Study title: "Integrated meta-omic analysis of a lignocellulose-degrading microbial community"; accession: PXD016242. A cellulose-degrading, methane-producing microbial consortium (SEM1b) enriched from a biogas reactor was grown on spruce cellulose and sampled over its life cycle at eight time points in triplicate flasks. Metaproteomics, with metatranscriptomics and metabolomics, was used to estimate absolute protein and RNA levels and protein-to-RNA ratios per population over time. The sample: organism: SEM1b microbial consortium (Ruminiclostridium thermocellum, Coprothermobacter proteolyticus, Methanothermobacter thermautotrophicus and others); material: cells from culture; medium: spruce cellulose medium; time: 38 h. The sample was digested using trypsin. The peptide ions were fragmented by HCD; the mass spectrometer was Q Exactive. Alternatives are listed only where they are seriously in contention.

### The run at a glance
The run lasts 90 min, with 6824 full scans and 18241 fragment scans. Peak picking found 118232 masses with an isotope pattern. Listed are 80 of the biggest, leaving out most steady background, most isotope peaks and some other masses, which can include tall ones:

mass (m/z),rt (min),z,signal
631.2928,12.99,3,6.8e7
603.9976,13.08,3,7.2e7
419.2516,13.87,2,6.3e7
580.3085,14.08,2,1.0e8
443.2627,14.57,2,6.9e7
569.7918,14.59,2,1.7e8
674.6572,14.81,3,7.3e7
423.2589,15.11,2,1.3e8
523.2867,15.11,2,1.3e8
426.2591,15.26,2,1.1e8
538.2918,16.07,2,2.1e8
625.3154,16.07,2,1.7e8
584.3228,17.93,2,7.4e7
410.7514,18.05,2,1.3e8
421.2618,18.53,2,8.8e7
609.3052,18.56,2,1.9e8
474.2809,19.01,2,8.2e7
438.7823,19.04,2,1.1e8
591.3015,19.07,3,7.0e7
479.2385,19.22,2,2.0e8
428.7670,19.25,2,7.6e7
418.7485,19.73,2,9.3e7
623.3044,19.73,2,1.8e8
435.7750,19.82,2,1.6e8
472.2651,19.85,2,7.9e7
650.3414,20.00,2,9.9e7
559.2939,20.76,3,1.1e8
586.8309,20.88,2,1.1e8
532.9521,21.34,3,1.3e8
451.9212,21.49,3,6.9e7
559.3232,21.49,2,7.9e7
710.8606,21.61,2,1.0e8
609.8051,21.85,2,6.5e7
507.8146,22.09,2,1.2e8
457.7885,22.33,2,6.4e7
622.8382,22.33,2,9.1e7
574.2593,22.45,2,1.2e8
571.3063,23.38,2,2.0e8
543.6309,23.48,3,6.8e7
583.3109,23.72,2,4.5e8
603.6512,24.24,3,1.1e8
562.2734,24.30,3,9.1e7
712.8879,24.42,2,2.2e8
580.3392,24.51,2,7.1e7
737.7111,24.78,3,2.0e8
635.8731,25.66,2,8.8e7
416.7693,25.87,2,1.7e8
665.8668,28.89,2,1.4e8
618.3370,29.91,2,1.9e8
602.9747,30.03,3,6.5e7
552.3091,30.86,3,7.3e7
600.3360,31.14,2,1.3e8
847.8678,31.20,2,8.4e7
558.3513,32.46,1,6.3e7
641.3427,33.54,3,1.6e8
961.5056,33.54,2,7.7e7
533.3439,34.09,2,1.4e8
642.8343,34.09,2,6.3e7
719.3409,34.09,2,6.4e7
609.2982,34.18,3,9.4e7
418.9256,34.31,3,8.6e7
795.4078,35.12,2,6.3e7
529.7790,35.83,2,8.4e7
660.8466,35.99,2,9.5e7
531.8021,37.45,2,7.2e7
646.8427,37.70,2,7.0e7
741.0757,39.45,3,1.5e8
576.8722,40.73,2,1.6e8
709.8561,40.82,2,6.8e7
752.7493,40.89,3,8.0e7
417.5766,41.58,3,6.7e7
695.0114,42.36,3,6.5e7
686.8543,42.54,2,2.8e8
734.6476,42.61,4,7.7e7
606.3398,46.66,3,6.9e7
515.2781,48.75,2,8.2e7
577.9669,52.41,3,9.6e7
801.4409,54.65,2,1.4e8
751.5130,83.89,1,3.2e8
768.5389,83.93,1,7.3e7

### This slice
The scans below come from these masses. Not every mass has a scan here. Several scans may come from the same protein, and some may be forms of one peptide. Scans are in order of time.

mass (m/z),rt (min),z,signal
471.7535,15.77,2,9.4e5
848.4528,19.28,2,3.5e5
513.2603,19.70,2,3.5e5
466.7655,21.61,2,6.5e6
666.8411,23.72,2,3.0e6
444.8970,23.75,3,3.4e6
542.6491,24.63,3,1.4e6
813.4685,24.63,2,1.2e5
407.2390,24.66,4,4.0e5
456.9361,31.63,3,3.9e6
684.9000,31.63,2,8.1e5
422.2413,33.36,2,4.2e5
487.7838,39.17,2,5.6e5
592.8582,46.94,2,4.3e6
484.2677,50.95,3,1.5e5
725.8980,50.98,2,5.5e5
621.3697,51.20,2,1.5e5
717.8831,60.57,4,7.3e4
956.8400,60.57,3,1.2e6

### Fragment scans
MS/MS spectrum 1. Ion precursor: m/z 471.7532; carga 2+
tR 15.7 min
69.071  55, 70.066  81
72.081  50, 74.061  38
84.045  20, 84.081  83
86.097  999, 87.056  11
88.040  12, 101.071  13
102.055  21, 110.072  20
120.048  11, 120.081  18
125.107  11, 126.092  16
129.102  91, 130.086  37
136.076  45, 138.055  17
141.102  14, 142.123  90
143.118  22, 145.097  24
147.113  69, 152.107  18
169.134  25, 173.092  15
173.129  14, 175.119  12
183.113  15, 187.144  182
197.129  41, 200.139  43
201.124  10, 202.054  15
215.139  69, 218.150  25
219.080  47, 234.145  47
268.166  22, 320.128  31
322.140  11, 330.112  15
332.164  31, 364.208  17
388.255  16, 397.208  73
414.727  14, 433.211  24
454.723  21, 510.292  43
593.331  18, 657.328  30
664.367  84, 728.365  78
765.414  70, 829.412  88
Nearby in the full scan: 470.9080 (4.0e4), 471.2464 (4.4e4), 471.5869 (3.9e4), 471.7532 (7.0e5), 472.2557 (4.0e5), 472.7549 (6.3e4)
Possible peptides:
- ITAM(ox)IYSK | 0.99
Annotation:
74.06  immonium T
84.08  immonium K-NH3
86.10  immonium L/I
129.10  y1-H2O
130.09  y1-NH3
136.08  immonium Y
145.10  TA-CO internal
147.11  y1
173.09  TA internal
187.14  a2
197.13  b2-H2O
215.14  b2
219.08  AM(ox) internal
234.15  y2
268.17  b3-H2O
320.13  TAM(ox) internal
332.16  AM(ox)I internal
397.21  y3
433.21  b4
510.29  y4
593.33  y5-CH4SO
657.33  y5
664.37  y6-CH4SO
728.37  y6
765.41  y7-CH4SO
829.41  y7

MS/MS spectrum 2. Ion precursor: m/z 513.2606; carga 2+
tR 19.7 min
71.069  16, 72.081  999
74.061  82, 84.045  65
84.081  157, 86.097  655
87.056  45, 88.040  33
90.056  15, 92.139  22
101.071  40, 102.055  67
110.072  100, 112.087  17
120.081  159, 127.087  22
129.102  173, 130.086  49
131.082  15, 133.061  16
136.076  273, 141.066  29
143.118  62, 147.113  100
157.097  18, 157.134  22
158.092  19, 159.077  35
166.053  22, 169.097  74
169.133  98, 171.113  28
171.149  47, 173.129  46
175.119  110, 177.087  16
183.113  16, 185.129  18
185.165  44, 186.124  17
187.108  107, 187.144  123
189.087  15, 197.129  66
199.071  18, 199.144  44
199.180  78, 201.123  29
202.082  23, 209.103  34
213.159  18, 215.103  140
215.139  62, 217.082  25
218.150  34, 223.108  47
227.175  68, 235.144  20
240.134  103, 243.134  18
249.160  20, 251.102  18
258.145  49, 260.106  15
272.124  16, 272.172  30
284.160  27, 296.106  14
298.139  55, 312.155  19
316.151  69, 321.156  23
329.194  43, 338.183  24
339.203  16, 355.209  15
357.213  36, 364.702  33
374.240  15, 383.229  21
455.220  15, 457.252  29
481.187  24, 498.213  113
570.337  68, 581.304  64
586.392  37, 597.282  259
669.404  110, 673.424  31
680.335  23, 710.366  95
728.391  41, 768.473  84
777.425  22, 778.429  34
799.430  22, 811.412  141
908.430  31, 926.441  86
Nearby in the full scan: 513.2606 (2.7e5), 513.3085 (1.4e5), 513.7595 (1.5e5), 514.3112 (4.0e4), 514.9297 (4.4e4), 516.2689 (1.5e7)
Possible peptides:
- VDTLVC(cam)YR | 0.99
Annotation:
72.08  immonium V
74.06  immonium T
86.10  immonium L/I
88.04  immonium D
112.09  immonium R-NH3
136.08  immonium Y
158.09  y1-NH3
175.12  y1
185.17  LV-CO internal
187.11  a2
187.14  TL-CO internal
189.09  DT-CO internal
197.13  TL-H2O internal
199.07  DT-H2O internal
213.16  LV internal
215.10  b2
215.14  TL internal
217.08  DT internal
260.11  VC(cam) internal
298.14  b3-H2O
316.15  b3
321.16  y2-NH3
338.18  y2
481.19  y3-NH3
498.21  y3
597.28  y4
710.37  y5
811.41  y6
908.43  y7-H2O
926.44  y7

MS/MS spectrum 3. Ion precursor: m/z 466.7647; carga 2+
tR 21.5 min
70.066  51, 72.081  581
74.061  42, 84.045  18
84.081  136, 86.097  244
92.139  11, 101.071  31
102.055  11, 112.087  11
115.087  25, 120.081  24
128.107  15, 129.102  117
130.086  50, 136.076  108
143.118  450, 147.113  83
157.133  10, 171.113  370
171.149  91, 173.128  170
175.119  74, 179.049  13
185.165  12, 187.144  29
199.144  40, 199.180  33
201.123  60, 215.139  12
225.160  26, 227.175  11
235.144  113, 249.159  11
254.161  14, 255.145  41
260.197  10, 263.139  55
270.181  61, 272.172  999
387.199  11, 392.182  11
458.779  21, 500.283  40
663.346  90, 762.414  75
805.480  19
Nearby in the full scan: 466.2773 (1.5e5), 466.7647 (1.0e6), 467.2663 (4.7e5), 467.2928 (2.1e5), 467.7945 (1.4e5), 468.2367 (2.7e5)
Possible peptides:
- AVVYLDPR | 0.99
Annotation:
70.07  immonium P
72.08  immonium V
86.10  immonium L/I
112.09  immonium R-NH3
136.08  immonium Y
143.12  a2
171.11  b2
171.15  VV-CO internal
175.12  y1
199.14  VV internal
235.14  VY-CO internal
254.16  y2-H2O
255.15  y2-NH3
263.14  VY internal
270.18  b3
272.17  y2
387.20  y3
392.18  YLD internal
500.28  y4
663.35  y5
762.41  y6

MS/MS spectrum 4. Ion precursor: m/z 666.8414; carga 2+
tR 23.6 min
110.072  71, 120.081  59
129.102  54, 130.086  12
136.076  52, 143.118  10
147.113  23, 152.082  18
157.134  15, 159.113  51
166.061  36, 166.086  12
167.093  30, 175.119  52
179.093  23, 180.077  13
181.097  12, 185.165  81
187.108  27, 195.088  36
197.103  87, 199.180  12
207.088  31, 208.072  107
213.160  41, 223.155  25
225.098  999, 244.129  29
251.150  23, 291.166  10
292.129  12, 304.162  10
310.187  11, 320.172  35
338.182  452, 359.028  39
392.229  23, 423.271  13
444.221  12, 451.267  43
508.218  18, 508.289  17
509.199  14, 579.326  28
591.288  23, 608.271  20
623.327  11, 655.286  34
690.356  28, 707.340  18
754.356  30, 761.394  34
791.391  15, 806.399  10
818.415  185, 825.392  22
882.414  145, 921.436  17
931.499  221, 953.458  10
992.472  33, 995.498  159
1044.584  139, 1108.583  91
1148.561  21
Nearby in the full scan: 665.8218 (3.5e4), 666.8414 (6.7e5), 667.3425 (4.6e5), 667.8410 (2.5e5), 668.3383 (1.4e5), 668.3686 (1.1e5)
Possible peptides:
- SHILGAVFGM(ox)ER | 0.99
Annotation:
110.07  immonium H
120.08  immonium F
175.12  y1
197.10  a2
207.09  b2-H2O
223.16  HI-CO internal
225.10  b2
251.15  HI internal
304.16  y2
310.19  a3
320.17  b3-H2O
338.18  b3
423.27  a4
444.22  y4-CH4SO
451.27  b4
508.22  y4
508.29  b5
579.33  b6
591.29  y5-CH4SO
623.33  y11^2
655.29  y5
690.36  y6-CH4SO
754.36  y6
761.39  y7-CH4SO
818.42  y8-CH4SO
825.39  y7
882.41  y8
931.50  y9-CH4SO
995.50  y9
1044.58  y10-CH4SO
1108.58  y10

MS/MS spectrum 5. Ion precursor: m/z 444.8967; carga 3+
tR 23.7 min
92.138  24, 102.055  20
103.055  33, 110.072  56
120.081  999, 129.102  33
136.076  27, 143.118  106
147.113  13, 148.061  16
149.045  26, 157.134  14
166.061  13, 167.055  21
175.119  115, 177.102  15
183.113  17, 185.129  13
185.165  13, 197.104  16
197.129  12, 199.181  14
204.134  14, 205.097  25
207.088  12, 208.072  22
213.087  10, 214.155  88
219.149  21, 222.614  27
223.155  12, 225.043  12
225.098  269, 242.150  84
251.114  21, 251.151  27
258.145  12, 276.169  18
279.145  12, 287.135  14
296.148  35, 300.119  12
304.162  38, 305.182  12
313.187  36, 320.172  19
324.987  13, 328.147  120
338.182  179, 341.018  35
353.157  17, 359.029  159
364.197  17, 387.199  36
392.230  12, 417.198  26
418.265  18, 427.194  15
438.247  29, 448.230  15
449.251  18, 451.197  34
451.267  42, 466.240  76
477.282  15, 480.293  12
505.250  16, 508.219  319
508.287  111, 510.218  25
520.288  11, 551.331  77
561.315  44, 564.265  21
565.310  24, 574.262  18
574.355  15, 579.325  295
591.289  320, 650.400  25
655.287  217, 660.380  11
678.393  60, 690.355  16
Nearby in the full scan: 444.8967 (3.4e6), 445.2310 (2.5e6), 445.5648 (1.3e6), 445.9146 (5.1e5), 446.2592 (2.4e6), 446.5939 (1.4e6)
Same neutral mass as scan 4, in a different charge state and at about the same time. The peaks in common include scan 4's b3, b4, b5, b6, y1, y2, y4 and y5.
Possible peptides:
- SHILGAVFGM(ox)ER | 0.99
Annotation:
102.06  immonium E
110.07  immonium H
120.08  immonium F
175.12  y1
177.10  FG-CO internal
197.10  a2
205.10  FG internal
207.09  b2-H2O
223.16  HI-CO internal
225.10  b2
242.15  LGA internal
251.15  HI internal
287.14  y2-NH3
296.15  y5-CH4SO^2
304.16  y2
320.17  b3-H2O
328.15  y5^2
338.18  b3
387.20  y3-CH4SO
451.20  y3
451.27  b4
480.29  a5
508.22  y4
508.29  b5
551.33  a6
561.32  b6-H2O
579.33  b6
591.29  y5-CH4SO
650.40  a7
655.29  y5
660.38  b7-H2O
678.39  b7
690.36  y6-CH4SO

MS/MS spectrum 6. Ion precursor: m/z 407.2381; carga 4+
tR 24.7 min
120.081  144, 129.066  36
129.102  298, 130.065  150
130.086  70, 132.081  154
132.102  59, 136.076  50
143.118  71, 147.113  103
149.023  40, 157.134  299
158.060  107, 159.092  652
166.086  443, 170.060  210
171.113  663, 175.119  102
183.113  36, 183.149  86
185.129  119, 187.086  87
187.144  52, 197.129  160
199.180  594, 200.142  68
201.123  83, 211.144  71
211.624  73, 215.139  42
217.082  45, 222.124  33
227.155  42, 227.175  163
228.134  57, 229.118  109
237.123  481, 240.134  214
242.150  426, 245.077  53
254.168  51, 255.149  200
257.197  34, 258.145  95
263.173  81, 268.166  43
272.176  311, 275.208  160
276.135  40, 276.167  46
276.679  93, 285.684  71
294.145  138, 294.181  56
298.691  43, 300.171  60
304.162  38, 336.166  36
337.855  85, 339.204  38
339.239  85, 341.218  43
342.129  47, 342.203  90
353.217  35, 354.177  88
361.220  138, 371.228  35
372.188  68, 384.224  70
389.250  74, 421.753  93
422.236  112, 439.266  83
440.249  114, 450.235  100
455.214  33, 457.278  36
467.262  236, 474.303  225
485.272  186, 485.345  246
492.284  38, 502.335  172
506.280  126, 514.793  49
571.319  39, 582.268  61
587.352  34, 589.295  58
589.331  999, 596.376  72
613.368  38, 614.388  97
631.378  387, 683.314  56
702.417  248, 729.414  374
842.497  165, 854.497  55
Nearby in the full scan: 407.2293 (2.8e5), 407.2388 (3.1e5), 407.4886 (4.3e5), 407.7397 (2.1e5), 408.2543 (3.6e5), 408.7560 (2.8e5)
Possible peptides:
- EKNLIWLDEPIKK | 0.99
Annotation:
129.10  y1-H2O
130.09  y1-NH3
147.11  y1
159.09  immonium W
240.13  b2-H2O
257.20  y2-H2O
258.15  b2
275.21  y2
298.69  y5-H2O^2
339.24  PIK internal
341.22  NLI internal
342.13  DEP internal
354.18  b3-H2O
372.19  b3
421.75  y7^2
455.21  LDEP internal
457.28  a4
467.26  b4-H2O
485.27  b4
485.35  y4
506.28  y8-NH3^2
514.79  y8^2
596.38  y5-H2O
614.39  y5
729.41  y6
842.50  y7

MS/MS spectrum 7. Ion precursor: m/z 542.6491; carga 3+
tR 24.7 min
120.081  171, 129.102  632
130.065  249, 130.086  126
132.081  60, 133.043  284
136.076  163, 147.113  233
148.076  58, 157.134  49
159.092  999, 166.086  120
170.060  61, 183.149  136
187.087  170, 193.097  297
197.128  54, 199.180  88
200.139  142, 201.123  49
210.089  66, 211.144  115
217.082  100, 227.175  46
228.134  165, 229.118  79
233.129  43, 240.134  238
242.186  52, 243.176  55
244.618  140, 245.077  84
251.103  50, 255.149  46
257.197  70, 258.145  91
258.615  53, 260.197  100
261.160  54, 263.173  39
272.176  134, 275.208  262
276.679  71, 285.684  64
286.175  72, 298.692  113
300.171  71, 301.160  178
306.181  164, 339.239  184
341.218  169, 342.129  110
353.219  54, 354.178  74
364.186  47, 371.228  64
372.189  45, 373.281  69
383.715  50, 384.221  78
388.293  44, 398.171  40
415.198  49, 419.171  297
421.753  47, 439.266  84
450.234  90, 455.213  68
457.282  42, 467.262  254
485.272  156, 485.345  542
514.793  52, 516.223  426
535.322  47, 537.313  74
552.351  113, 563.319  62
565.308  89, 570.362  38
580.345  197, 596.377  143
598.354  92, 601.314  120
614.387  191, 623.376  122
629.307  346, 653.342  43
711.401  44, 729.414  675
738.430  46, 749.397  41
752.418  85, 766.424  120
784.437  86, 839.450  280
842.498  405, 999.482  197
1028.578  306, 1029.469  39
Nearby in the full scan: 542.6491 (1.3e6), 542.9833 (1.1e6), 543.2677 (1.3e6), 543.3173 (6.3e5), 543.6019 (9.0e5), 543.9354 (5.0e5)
The same neutral mass as scan 6, at another charge and at about the same time. Shared peaks include that scan's y1, y2, y4, y5, y6, y7, y7^2 and y8^2.
Possible peptides:
- EKNLIWLDEPIKK | 0.99
Annotation:
129.10  y1-H2O
130.09  y1-NH3
147.11  y1
159.09  immonium W
183.15  PI-CO internal
199.18  LI-CO internal
200.14  NL-CO internal
201.12  LD-CO internal
211.14  PI internal
217.08  DE-CO internal
227.18  LI internal
228.13  NL internal
229.12  LD internal
240.13  b2-H2O
242.19  IK internal
243.18  y4^2
245.08  DE internal
257.20  y2-H2O
258.15  b2
272.18  IW-CO internal
275.21  y2
298.69  y5-H2O^2
300.17  IW internal
339.24  PIK internal
341.22  NLI internal
342.13  DEP internal
354.18  b3-H2O
372.19  b3
383.72  b6-H2O^2
388.29  y3
415.20  WLD internal
421.75  y7^2
455.21  LDEP internal
467.26  b4-H2O
485.27  b4
485.35  y4
514.79  y8^2
570.36  a5
580.35  b5-H2O
596.38  y5-H2O
598.35  b5
614.39  y5
711.40  y6-H2O
729.41  y6
766.42  b6-H2O
784.44  b6
842.50  y7
1028.58  y8

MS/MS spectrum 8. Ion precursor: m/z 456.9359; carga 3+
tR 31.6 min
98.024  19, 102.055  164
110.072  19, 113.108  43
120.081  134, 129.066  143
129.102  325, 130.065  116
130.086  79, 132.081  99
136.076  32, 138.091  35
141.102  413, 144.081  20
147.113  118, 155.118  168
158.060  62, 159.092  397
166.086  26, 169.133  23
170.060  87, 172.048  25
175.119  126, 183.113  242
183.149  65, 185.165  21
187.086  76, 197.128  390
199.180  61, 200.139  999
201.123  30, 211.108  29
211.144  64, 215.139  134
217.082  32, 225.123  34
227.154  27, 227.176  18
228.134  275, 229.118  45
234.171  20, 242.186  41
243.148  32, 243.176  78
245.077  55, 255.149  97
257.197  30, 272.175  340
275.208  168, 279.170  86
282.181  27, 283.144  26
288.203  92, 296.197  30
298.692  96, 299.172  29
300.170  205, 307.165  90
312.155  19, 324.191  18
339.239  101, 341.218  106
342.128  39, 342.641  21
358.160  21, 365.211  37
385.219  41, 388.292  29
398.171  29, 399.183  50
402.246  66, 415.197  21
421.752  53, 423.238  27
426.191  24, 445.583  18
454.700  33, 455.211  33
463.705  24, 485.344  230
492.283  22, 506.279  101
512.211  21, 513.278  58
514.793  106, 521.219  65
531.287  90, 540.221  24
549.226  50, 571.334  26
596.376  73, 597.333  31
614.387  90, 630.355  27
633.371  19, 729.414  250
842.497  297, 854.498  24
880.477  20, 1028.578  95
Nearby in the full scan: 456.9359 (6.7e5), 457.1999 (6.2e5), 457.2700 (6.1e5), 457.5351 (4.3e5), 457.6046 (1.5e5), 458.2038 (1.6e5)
Compared with scan 6, the neutral mass is about 257.14 Da lighter. Shared peaks include scan 6's y1, y2, y4, y5, y6, y7, y7^2 and y8^2. Moved by the same mass: that scan's b4 to 228.13 (b2 here).
Possible peptides:
- NLIWLDEPIKK | 0.99
Annotation:
102.06  immonium E
129.10  y1-H2O
130.09  y1-NH3
147.11  y1
159.09  immonium W
183.15  PI-CO internal
199.18  LI-CO internal
200.14  a2
201.12  LD-CO internal
211.11  b2-NH3
211.14  PI internal
217.08  DE-CO internal
227.18  LI internal
228.13  b2
229.12  LD internal
242.19  IK internal
243.18  y4^2
245.08  DE internal
257.20  y2-H2O
272.18  IW-CO internal
275.21  y2
298.69  y5-H2O^2
300.17  IW internal
324.19  b3-NH3
339.24  PIK internal
341.22  b3
342.13  DEP internal
358.16  LDE internal
365.21  y6^2
388.29  y3
415.20  WLD internal
421.75  y7^2
455.21  LDEP internal
485.34  y4
506.28  y8-NH3^2
514.79  y8^2
571.33  y9^2
596.38  y5-H2O
614.39  y5
729.41  y6
842.50  y7
1028.58  y8

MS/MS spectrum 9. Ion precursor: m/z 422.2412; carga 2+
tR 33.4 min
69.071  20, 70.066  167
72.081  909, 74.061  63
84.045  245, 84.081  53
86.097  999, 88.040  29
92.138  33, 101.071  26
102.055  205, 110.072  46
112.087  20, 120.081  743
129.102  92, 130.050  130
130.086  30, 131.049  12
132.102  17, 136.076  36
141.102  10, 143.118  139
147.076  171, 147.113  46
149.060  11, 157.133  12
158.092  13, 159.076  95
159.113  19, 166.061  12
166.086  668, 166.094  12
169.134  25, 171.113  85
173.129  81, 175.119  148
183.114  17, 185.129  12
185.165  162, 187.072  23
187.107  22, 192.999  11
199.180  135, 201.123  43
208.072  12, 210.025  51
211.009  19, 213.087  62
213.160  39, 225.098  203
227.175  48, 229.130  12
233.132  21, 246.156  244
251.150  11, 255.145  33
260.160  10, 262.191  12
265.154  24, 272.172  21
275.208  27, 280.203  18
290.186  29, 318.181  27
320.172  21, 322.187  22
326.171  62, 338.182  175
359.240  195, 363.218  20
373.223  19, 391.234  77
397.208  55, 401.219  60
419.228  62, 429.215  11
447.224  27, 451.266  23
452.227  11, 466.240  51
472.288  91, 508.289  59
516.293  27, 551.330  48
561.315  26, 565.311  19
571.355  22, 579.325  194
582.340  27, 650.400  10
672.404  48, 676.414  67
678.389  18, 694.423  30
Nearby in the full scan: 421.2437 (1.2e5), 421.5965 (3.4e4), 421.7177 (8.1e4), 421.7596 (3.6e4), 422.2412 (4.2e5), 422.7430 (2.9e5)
Against scan 4, the neutral mass is about 489.20 Da lighter. Shared peaks include scan 4's b2, b3, b4, b5 and b6. Moved by the same mass: that scan's y5 to 166.09 (y1 here), y6 to 265.15 (y2 here).
Possible peptides:
- SHILGAVF | 0.98
Annotation:
72.08  immonium V
86.10  immonium L/I
110.07  immonium H
120.08  immonium F
143.12  LG-CO internal
166.09  y1
171.11  LG internal
199.18  IL-CO internal
225.10  b2
227.18  IL internal
251.15  HI internal
265.15  y2
318.18  y3-H2O
320.17  b3-H2O
338.18  b3
451.27  b4
508.29  b5
551.33  a6
561.32  b6-H2O
579.33  b6
650.40  a7
678.39  b7

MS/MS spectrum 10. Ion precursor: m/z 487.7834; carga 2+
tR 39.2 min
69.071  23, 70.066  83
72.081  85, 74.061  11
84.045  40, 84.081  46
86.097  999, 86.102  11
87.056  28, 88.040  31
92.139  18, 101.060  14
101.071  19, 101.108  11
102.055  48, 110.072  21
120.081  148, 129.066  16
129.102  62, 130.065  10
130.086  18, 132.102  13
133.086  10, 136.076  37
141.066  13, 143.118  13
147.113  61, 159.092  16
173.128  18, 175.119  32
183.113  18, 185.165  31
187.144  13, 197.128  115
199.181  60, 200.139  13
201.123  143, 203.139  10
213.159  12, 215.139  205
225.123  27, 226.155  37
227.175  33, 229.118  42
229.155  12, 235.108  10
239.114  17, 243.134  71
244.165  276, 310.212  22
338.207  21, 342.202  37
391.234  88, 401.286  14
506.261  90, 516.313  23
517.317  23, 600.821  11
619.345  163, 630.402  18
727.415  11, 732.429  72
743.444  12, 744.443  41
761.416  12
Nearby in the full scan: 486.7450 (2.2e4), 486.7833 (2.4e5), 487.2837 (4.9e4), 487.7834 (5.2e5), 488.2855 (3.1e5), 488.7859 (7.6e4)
Possible peptides:
- ELILDFPK | 0.99
Annotation:
70.07  immonium P
84.05  immonium E-H2O
84.08  immonium K-NH3
86.10  immonium L/I
88.04  immonium D
101.11  immonium K
102.06  a1
120.08  immonium F
129.10  y1-H2O
130.09  y1-NH3
147.11  y1
199.18  LI-CO internal
201.12  LD-CO internal
215.14  a2
225.12  b2-H2O
226.16  y2-H2O
227.18  LI internal
229.12  LD internal
243.13  b2
244.17  y2
338.21  b3-H2O
342.20  ILD internal
391.23  y3
506.26  y4
619.35  y5
732.43  y6

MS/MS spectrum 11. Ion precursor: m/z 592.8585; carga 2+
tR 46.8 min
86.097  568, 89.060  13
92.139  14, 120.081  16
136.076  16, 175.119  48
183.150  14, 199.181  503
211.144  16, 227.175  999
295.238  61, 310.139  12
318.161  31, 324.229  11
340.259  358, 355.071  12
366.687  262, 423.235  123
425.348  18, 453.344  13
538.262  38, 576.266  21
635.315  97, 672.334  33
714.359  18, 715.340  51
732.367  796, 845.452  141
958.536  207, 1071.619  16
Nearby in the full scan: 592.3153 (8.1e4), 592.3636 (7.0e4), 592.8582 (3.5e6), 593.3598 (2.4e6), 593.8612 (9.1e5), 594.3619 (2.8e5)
Possible peptides:
- ILLLPPDFTR | 0.99
Annotation:
86.10  immonium L/I
120.08  immonium F
175.12  y1
183.15  LP-CO internal
199.18  a2
211.14  LP internal
227.18  b2
310.14  PPD internal
318.16  y5^2
324.23  LLP internal
340.26  b3
366.69  y6^2
423.24  y3
425.35  a4
453.34  b4
538.26  y4
635.32  y5
714.36  y6-H2O
715.34  y6-NH3
732.37  y6
845.45  y7
958.54  y8
1071.62  y9

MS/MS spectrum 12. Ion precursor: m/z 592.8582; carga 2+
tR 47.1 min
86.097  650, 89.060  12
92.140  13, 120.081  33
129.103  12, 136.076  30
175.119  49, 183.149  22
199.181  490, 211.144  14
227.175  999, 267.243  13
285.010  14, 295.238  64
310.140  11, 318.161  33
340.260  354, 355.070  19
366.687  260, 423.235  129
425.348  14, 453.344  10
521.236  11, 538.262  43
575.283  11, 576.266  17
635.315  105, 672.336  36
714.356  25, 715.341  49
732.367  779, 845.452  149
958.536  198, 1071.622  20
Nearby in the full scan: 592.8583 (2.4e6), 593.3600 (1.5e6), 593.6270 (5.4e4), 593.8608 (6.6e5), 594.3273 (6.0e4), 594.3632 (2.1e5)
The same precursor as scan 11 and at about the same time. Recurring here: scan 11's y4, y5, y5^2, y6, y6^2, y7, y8 and y9.
Possible peptides:
- ILLLPPDFTR | 0.99
Annotation:
86.10  immonium L/I
120.08  immonium F
175.12  y1
183.15  LP-CO internal
199.18  a2
211.14  LP internal
227.18  b2
310.14  PPD internal
318.16  y5^2
340.26  b3
366.69  y6^2
423.24  y3
425.35  a4
453.34  b4
521.24  y4-NH3
538.26  y4
635.32  y5
714.36  y6-H2O
715.34  y6-NH3
732.37  y6
845.45  y7
958.54  y8
1071.62  y9

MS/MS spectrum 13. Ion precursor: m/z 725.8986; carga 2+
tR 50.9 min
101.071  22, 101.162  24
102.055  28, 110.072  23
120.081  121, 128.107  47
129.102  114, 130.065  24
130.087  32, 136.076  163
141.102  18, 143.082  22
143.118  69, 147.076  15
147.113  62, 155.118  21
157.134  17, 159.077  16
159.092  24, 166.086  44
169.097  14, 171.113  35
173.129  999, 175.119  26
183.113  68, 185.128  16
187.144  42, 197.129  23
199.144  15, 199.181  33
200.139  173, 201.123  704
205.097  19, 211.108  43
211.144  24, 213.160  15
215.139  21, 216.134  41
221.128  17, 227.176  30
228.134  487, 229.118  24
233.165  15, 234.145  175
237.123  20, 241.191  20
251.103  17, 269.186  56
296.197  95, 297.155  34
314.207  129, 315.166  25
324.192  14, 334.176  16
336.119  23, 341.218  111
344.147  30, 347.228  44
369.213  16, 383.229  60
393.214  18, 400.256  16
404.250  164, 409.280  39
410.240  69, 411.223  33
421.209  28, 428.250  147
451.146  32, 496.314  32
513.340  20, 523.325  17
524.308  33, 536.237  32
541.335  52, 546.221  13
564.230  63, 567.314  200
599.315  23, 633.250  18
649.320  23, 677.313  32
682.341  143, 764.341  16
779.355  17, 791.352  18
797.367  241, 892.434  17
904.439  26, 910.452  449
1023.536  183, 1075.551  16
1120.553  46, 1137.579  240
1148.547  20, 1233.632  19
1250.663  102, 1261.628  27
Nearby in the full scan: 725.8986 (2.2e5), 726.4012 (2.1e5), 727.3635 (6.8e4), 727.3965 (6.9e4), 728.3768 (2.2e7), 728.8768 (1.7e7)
Possible peptides:
- SIINILDDYGLSK | 0.99
Annotation:
129.10  y1-H2O
130.09  y1-NH3
136.08  immonium Y
143.12  GL-CO internal
147.11  y1
171.11  GL internal
173.13  a2
183.11  b2-H2O
199.18  II-CO internal
200.14  IN-CO internal
201.12  b2
216.13  y2-H2O
227.18  II internal
228.13  IN internal
229.12  LD internal
234.15  y2
296.20  b3-H2O
314.21  b3
334.18  YGL internal
336.12  DYG internal
341.22  IIN internal
344.15  LDD internal
347.23  y3
400.26  a4
404.25  y4
410.24  b4-H2O
411.22  b4-NH3
421.21  YGLS internal
428.25  b4
451.15  DDYG internal
513.34  a5
523.33  b5-H2O
524.31  b5-NH3
541.34  b5
567.31  y5
682.34  y6
779.36  y7-H2O
797.37  y7
892.43  y8-H2O
910.45  y8
1023.54  y9
1120.55  y10-NH3
1137.58  y10
1233.63  y11-NH3
1250.66  y11

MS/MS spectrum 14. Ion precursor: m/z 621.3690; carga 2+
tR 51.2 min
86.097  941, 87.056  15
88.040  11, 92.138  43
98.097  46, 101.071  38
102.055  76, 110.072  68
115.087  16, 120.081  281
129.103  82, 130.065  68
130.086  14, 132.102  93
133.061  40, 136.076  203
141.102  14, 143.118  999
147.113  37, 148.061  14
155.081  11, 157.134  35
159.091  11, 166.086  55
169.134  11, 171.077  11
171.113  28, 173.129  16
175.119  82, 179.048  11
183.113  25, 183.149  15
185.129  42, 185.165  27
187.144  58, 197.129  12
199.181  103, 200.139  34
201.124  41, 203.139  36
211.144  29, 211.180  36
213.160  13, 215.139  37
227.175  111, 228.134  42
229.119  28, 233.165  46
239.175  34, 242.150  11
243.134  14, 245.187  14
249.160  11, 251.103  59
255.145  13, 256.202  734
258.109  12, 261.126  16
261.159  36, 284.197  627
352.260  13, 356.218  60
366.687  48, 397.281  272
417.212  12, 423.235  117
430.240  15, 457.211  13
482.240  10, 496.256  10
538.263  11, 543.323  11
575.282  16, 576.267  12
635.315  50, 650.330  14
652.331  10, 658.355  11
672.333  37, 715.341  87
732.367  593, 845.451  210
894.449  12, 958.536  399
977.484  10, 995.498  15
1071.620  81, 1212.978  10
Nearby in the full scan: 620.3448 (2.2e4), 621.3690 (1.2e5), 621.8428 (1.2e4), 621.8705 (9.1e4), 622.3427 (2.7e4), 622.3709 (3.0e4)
Relative to scan 11, the neutral mass is about 57.02 Da heavier. The peaks in common include that scan's y3, y4, y5, y6, y6^2, y7, y8 and y9. Moved by the same mass: that scan's b2 to 284.20, b3 to 397.28.
Possible peptides:
- (cam)-ILLLPPDFTR | 0.80
Annotation:
86.10  immonium L/I
88.04  immonium D
120.08  immonium F
143.12  a1
171.11  b1
175.12  y1
183.15  LP-CO internal
199.18  LL-CO internal
211.14  LP internal
227.18  LL internal
256.20  a2
284.20  b2
366.69  y6^2
397.28  b3
423.24  y3
457.21  PPDF internal
538.26  y4
635.32  y5
715.34  y6-NH3
732.37  y6
845.45  y7
958.54  y8
1071.62  y9

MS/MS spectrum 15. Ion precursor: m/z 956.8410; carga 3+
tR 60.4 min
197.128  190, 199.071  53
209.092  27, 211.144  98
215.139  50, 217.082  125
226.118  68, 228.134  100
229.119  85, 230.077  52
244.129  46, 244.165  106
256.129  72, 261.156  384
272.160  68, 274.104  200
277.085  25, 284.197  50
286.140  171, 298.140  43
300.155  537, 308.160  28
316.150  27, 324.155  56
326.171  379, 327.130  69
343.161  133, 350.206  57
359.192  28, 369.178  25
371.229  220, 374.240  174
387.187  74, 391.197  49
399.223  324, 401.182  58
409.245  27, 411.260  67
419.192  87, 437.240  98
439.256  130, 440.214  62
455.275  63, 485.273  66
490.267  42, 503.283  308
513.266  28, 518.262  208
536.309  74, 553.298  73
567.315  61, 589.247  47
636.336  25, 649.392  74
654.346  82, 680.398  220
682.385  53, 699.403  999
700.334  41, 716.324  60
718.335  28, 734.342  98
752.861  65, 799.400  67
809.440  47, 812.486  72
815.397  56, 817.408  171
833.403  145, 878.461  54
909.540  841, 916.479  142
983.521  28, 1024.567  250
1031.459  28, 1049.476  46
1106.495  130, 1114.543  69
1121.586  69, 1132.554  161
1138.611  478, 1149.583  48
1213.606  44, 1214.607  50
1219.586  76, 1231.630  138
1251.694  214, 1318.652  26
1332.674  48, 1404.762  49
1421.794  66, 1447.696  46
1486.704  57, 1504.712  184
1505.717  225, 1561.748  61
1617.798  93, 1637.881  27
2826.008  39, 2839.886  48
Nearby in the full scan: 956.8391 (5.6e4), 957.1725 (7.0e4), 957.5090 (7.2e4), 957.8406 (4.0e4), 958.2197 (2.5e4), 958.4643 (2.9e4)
Possible peptides: no reliable match

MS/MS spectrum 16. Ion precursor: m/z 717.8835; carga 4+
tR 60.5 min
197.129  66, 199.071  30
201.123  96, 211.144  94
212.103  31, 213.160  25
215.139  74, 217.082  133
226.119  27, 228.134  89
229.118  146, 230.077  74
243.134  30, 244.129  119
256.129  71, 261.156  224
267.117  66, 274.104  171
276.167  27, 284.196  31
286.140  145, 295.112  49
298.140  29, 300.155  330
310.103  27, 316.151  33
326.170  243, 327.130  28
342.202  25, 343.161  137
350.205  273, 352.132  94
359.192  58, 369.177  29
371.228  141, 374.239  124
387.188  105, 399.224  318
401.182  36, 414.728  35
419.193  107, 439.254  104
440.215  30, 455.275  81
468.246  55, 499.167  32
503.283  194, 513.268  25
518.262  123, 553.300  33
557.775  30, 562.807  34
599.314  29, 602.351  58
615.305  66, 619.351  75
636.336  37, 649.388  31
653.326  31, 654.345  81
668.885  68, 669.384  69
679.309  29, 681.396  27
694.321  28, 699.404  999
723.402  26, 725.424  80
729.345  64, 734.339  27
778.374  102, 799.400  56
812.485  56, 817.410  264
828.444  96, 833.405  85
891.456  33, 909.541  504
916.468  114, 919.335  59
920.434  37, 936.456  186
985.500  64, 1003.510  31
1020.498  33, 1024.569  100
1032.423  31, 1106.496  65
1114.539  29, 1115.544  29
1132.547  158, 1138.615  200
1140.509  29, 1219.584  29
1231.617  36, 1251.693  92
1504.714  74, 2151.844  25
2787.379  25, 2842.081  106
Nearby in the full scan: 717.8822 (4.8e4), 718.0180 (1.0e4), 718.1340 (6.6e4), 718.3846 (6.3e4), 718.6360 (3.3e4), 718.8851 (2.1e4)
Possible peptides: unassigned

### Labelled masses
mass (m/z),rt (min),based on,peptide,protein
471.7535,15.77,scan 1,ITAM(ox)IYSK,LarA-like N-terminal domain-containing protein (L7VRR9)
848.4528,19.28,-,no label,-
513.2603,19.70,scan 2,VDTLVC(cam)YR,hisZ
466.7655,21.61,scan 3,AVVYLDPR,LarA-like N-terminal domain-containing protein (L7VRR9)
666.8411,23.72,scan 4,SHILGAVFGM(ox)ER,LarA-like N-terminal domain-containing protein (L7VRR9)
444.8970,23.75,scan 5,SHILGAVFGM(ox)ER,LarA-like N-terminal domain-containing protein (L7VRR9)
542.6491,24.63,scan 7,EKNLIWLDEPIKK,LarA-like N-terminal domain-containing protein (L7VRR9)
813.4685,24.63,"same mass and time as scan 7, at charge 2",EKNLIWLDEPIKK,LarA-like N-terminal domain-containing protein (L7VRR9)
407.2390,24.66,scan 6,EKNLIWLDEPIKK,LarA-like N-terminal domain-containing protein (L7VRR9)
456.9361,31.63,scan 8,NLIWLDEPIKK,LarA-like N-terminal domain-containing protein (L7VRR9)
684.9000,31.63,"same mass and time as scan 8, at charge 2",NLIWLDEPIKK,LarA-like N-terminal domain-containing protein (L7VRR9)
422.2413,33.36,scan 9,SHILGAVF,LarA-like N-terminal domain-containing protein (L7VRR9)
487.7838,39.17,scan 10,ELILDFPK,hisZ
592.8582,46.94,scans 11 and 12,ILLLPPDFTR,LarA-like N-terminal domain-containing protein (L7VRR9)
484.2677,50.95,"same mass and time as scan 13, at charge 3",SIINILDDYGLSK,hisZ
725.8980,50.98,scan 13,SIINILDDYGLSK,hisZ
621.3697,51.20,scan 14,(cam)-ILLLPPDFTR (uncertain),"LarA-like N-terminal domain-containing protein (L7VRR9), if the peptide is right"
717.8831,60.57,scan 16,no label,-
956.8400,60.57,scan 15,no label,-

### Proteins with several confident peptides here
- Scans 1, 3, 4, 5, 6, 7, 8, 9, 11 and 12: 7 peptides of LarA-like N-terminal domain-containing protein (Cst_c25250, L7VRR9, Thermoclostridium stercorarium). These scans cover residues 56-65, 73-80, 199-210 and 273-293 of its 442 residues. Scan 14 may belong here too.
- Scans 2, 10 and 13: 3 peptides of ATP phosphoribosyltransferase regulatory subunit (hisZ, A3DJE9, Acetivibrio thermocellus). These scans cover residues 212-219, 248-260 and 336-343 of its 418 residues.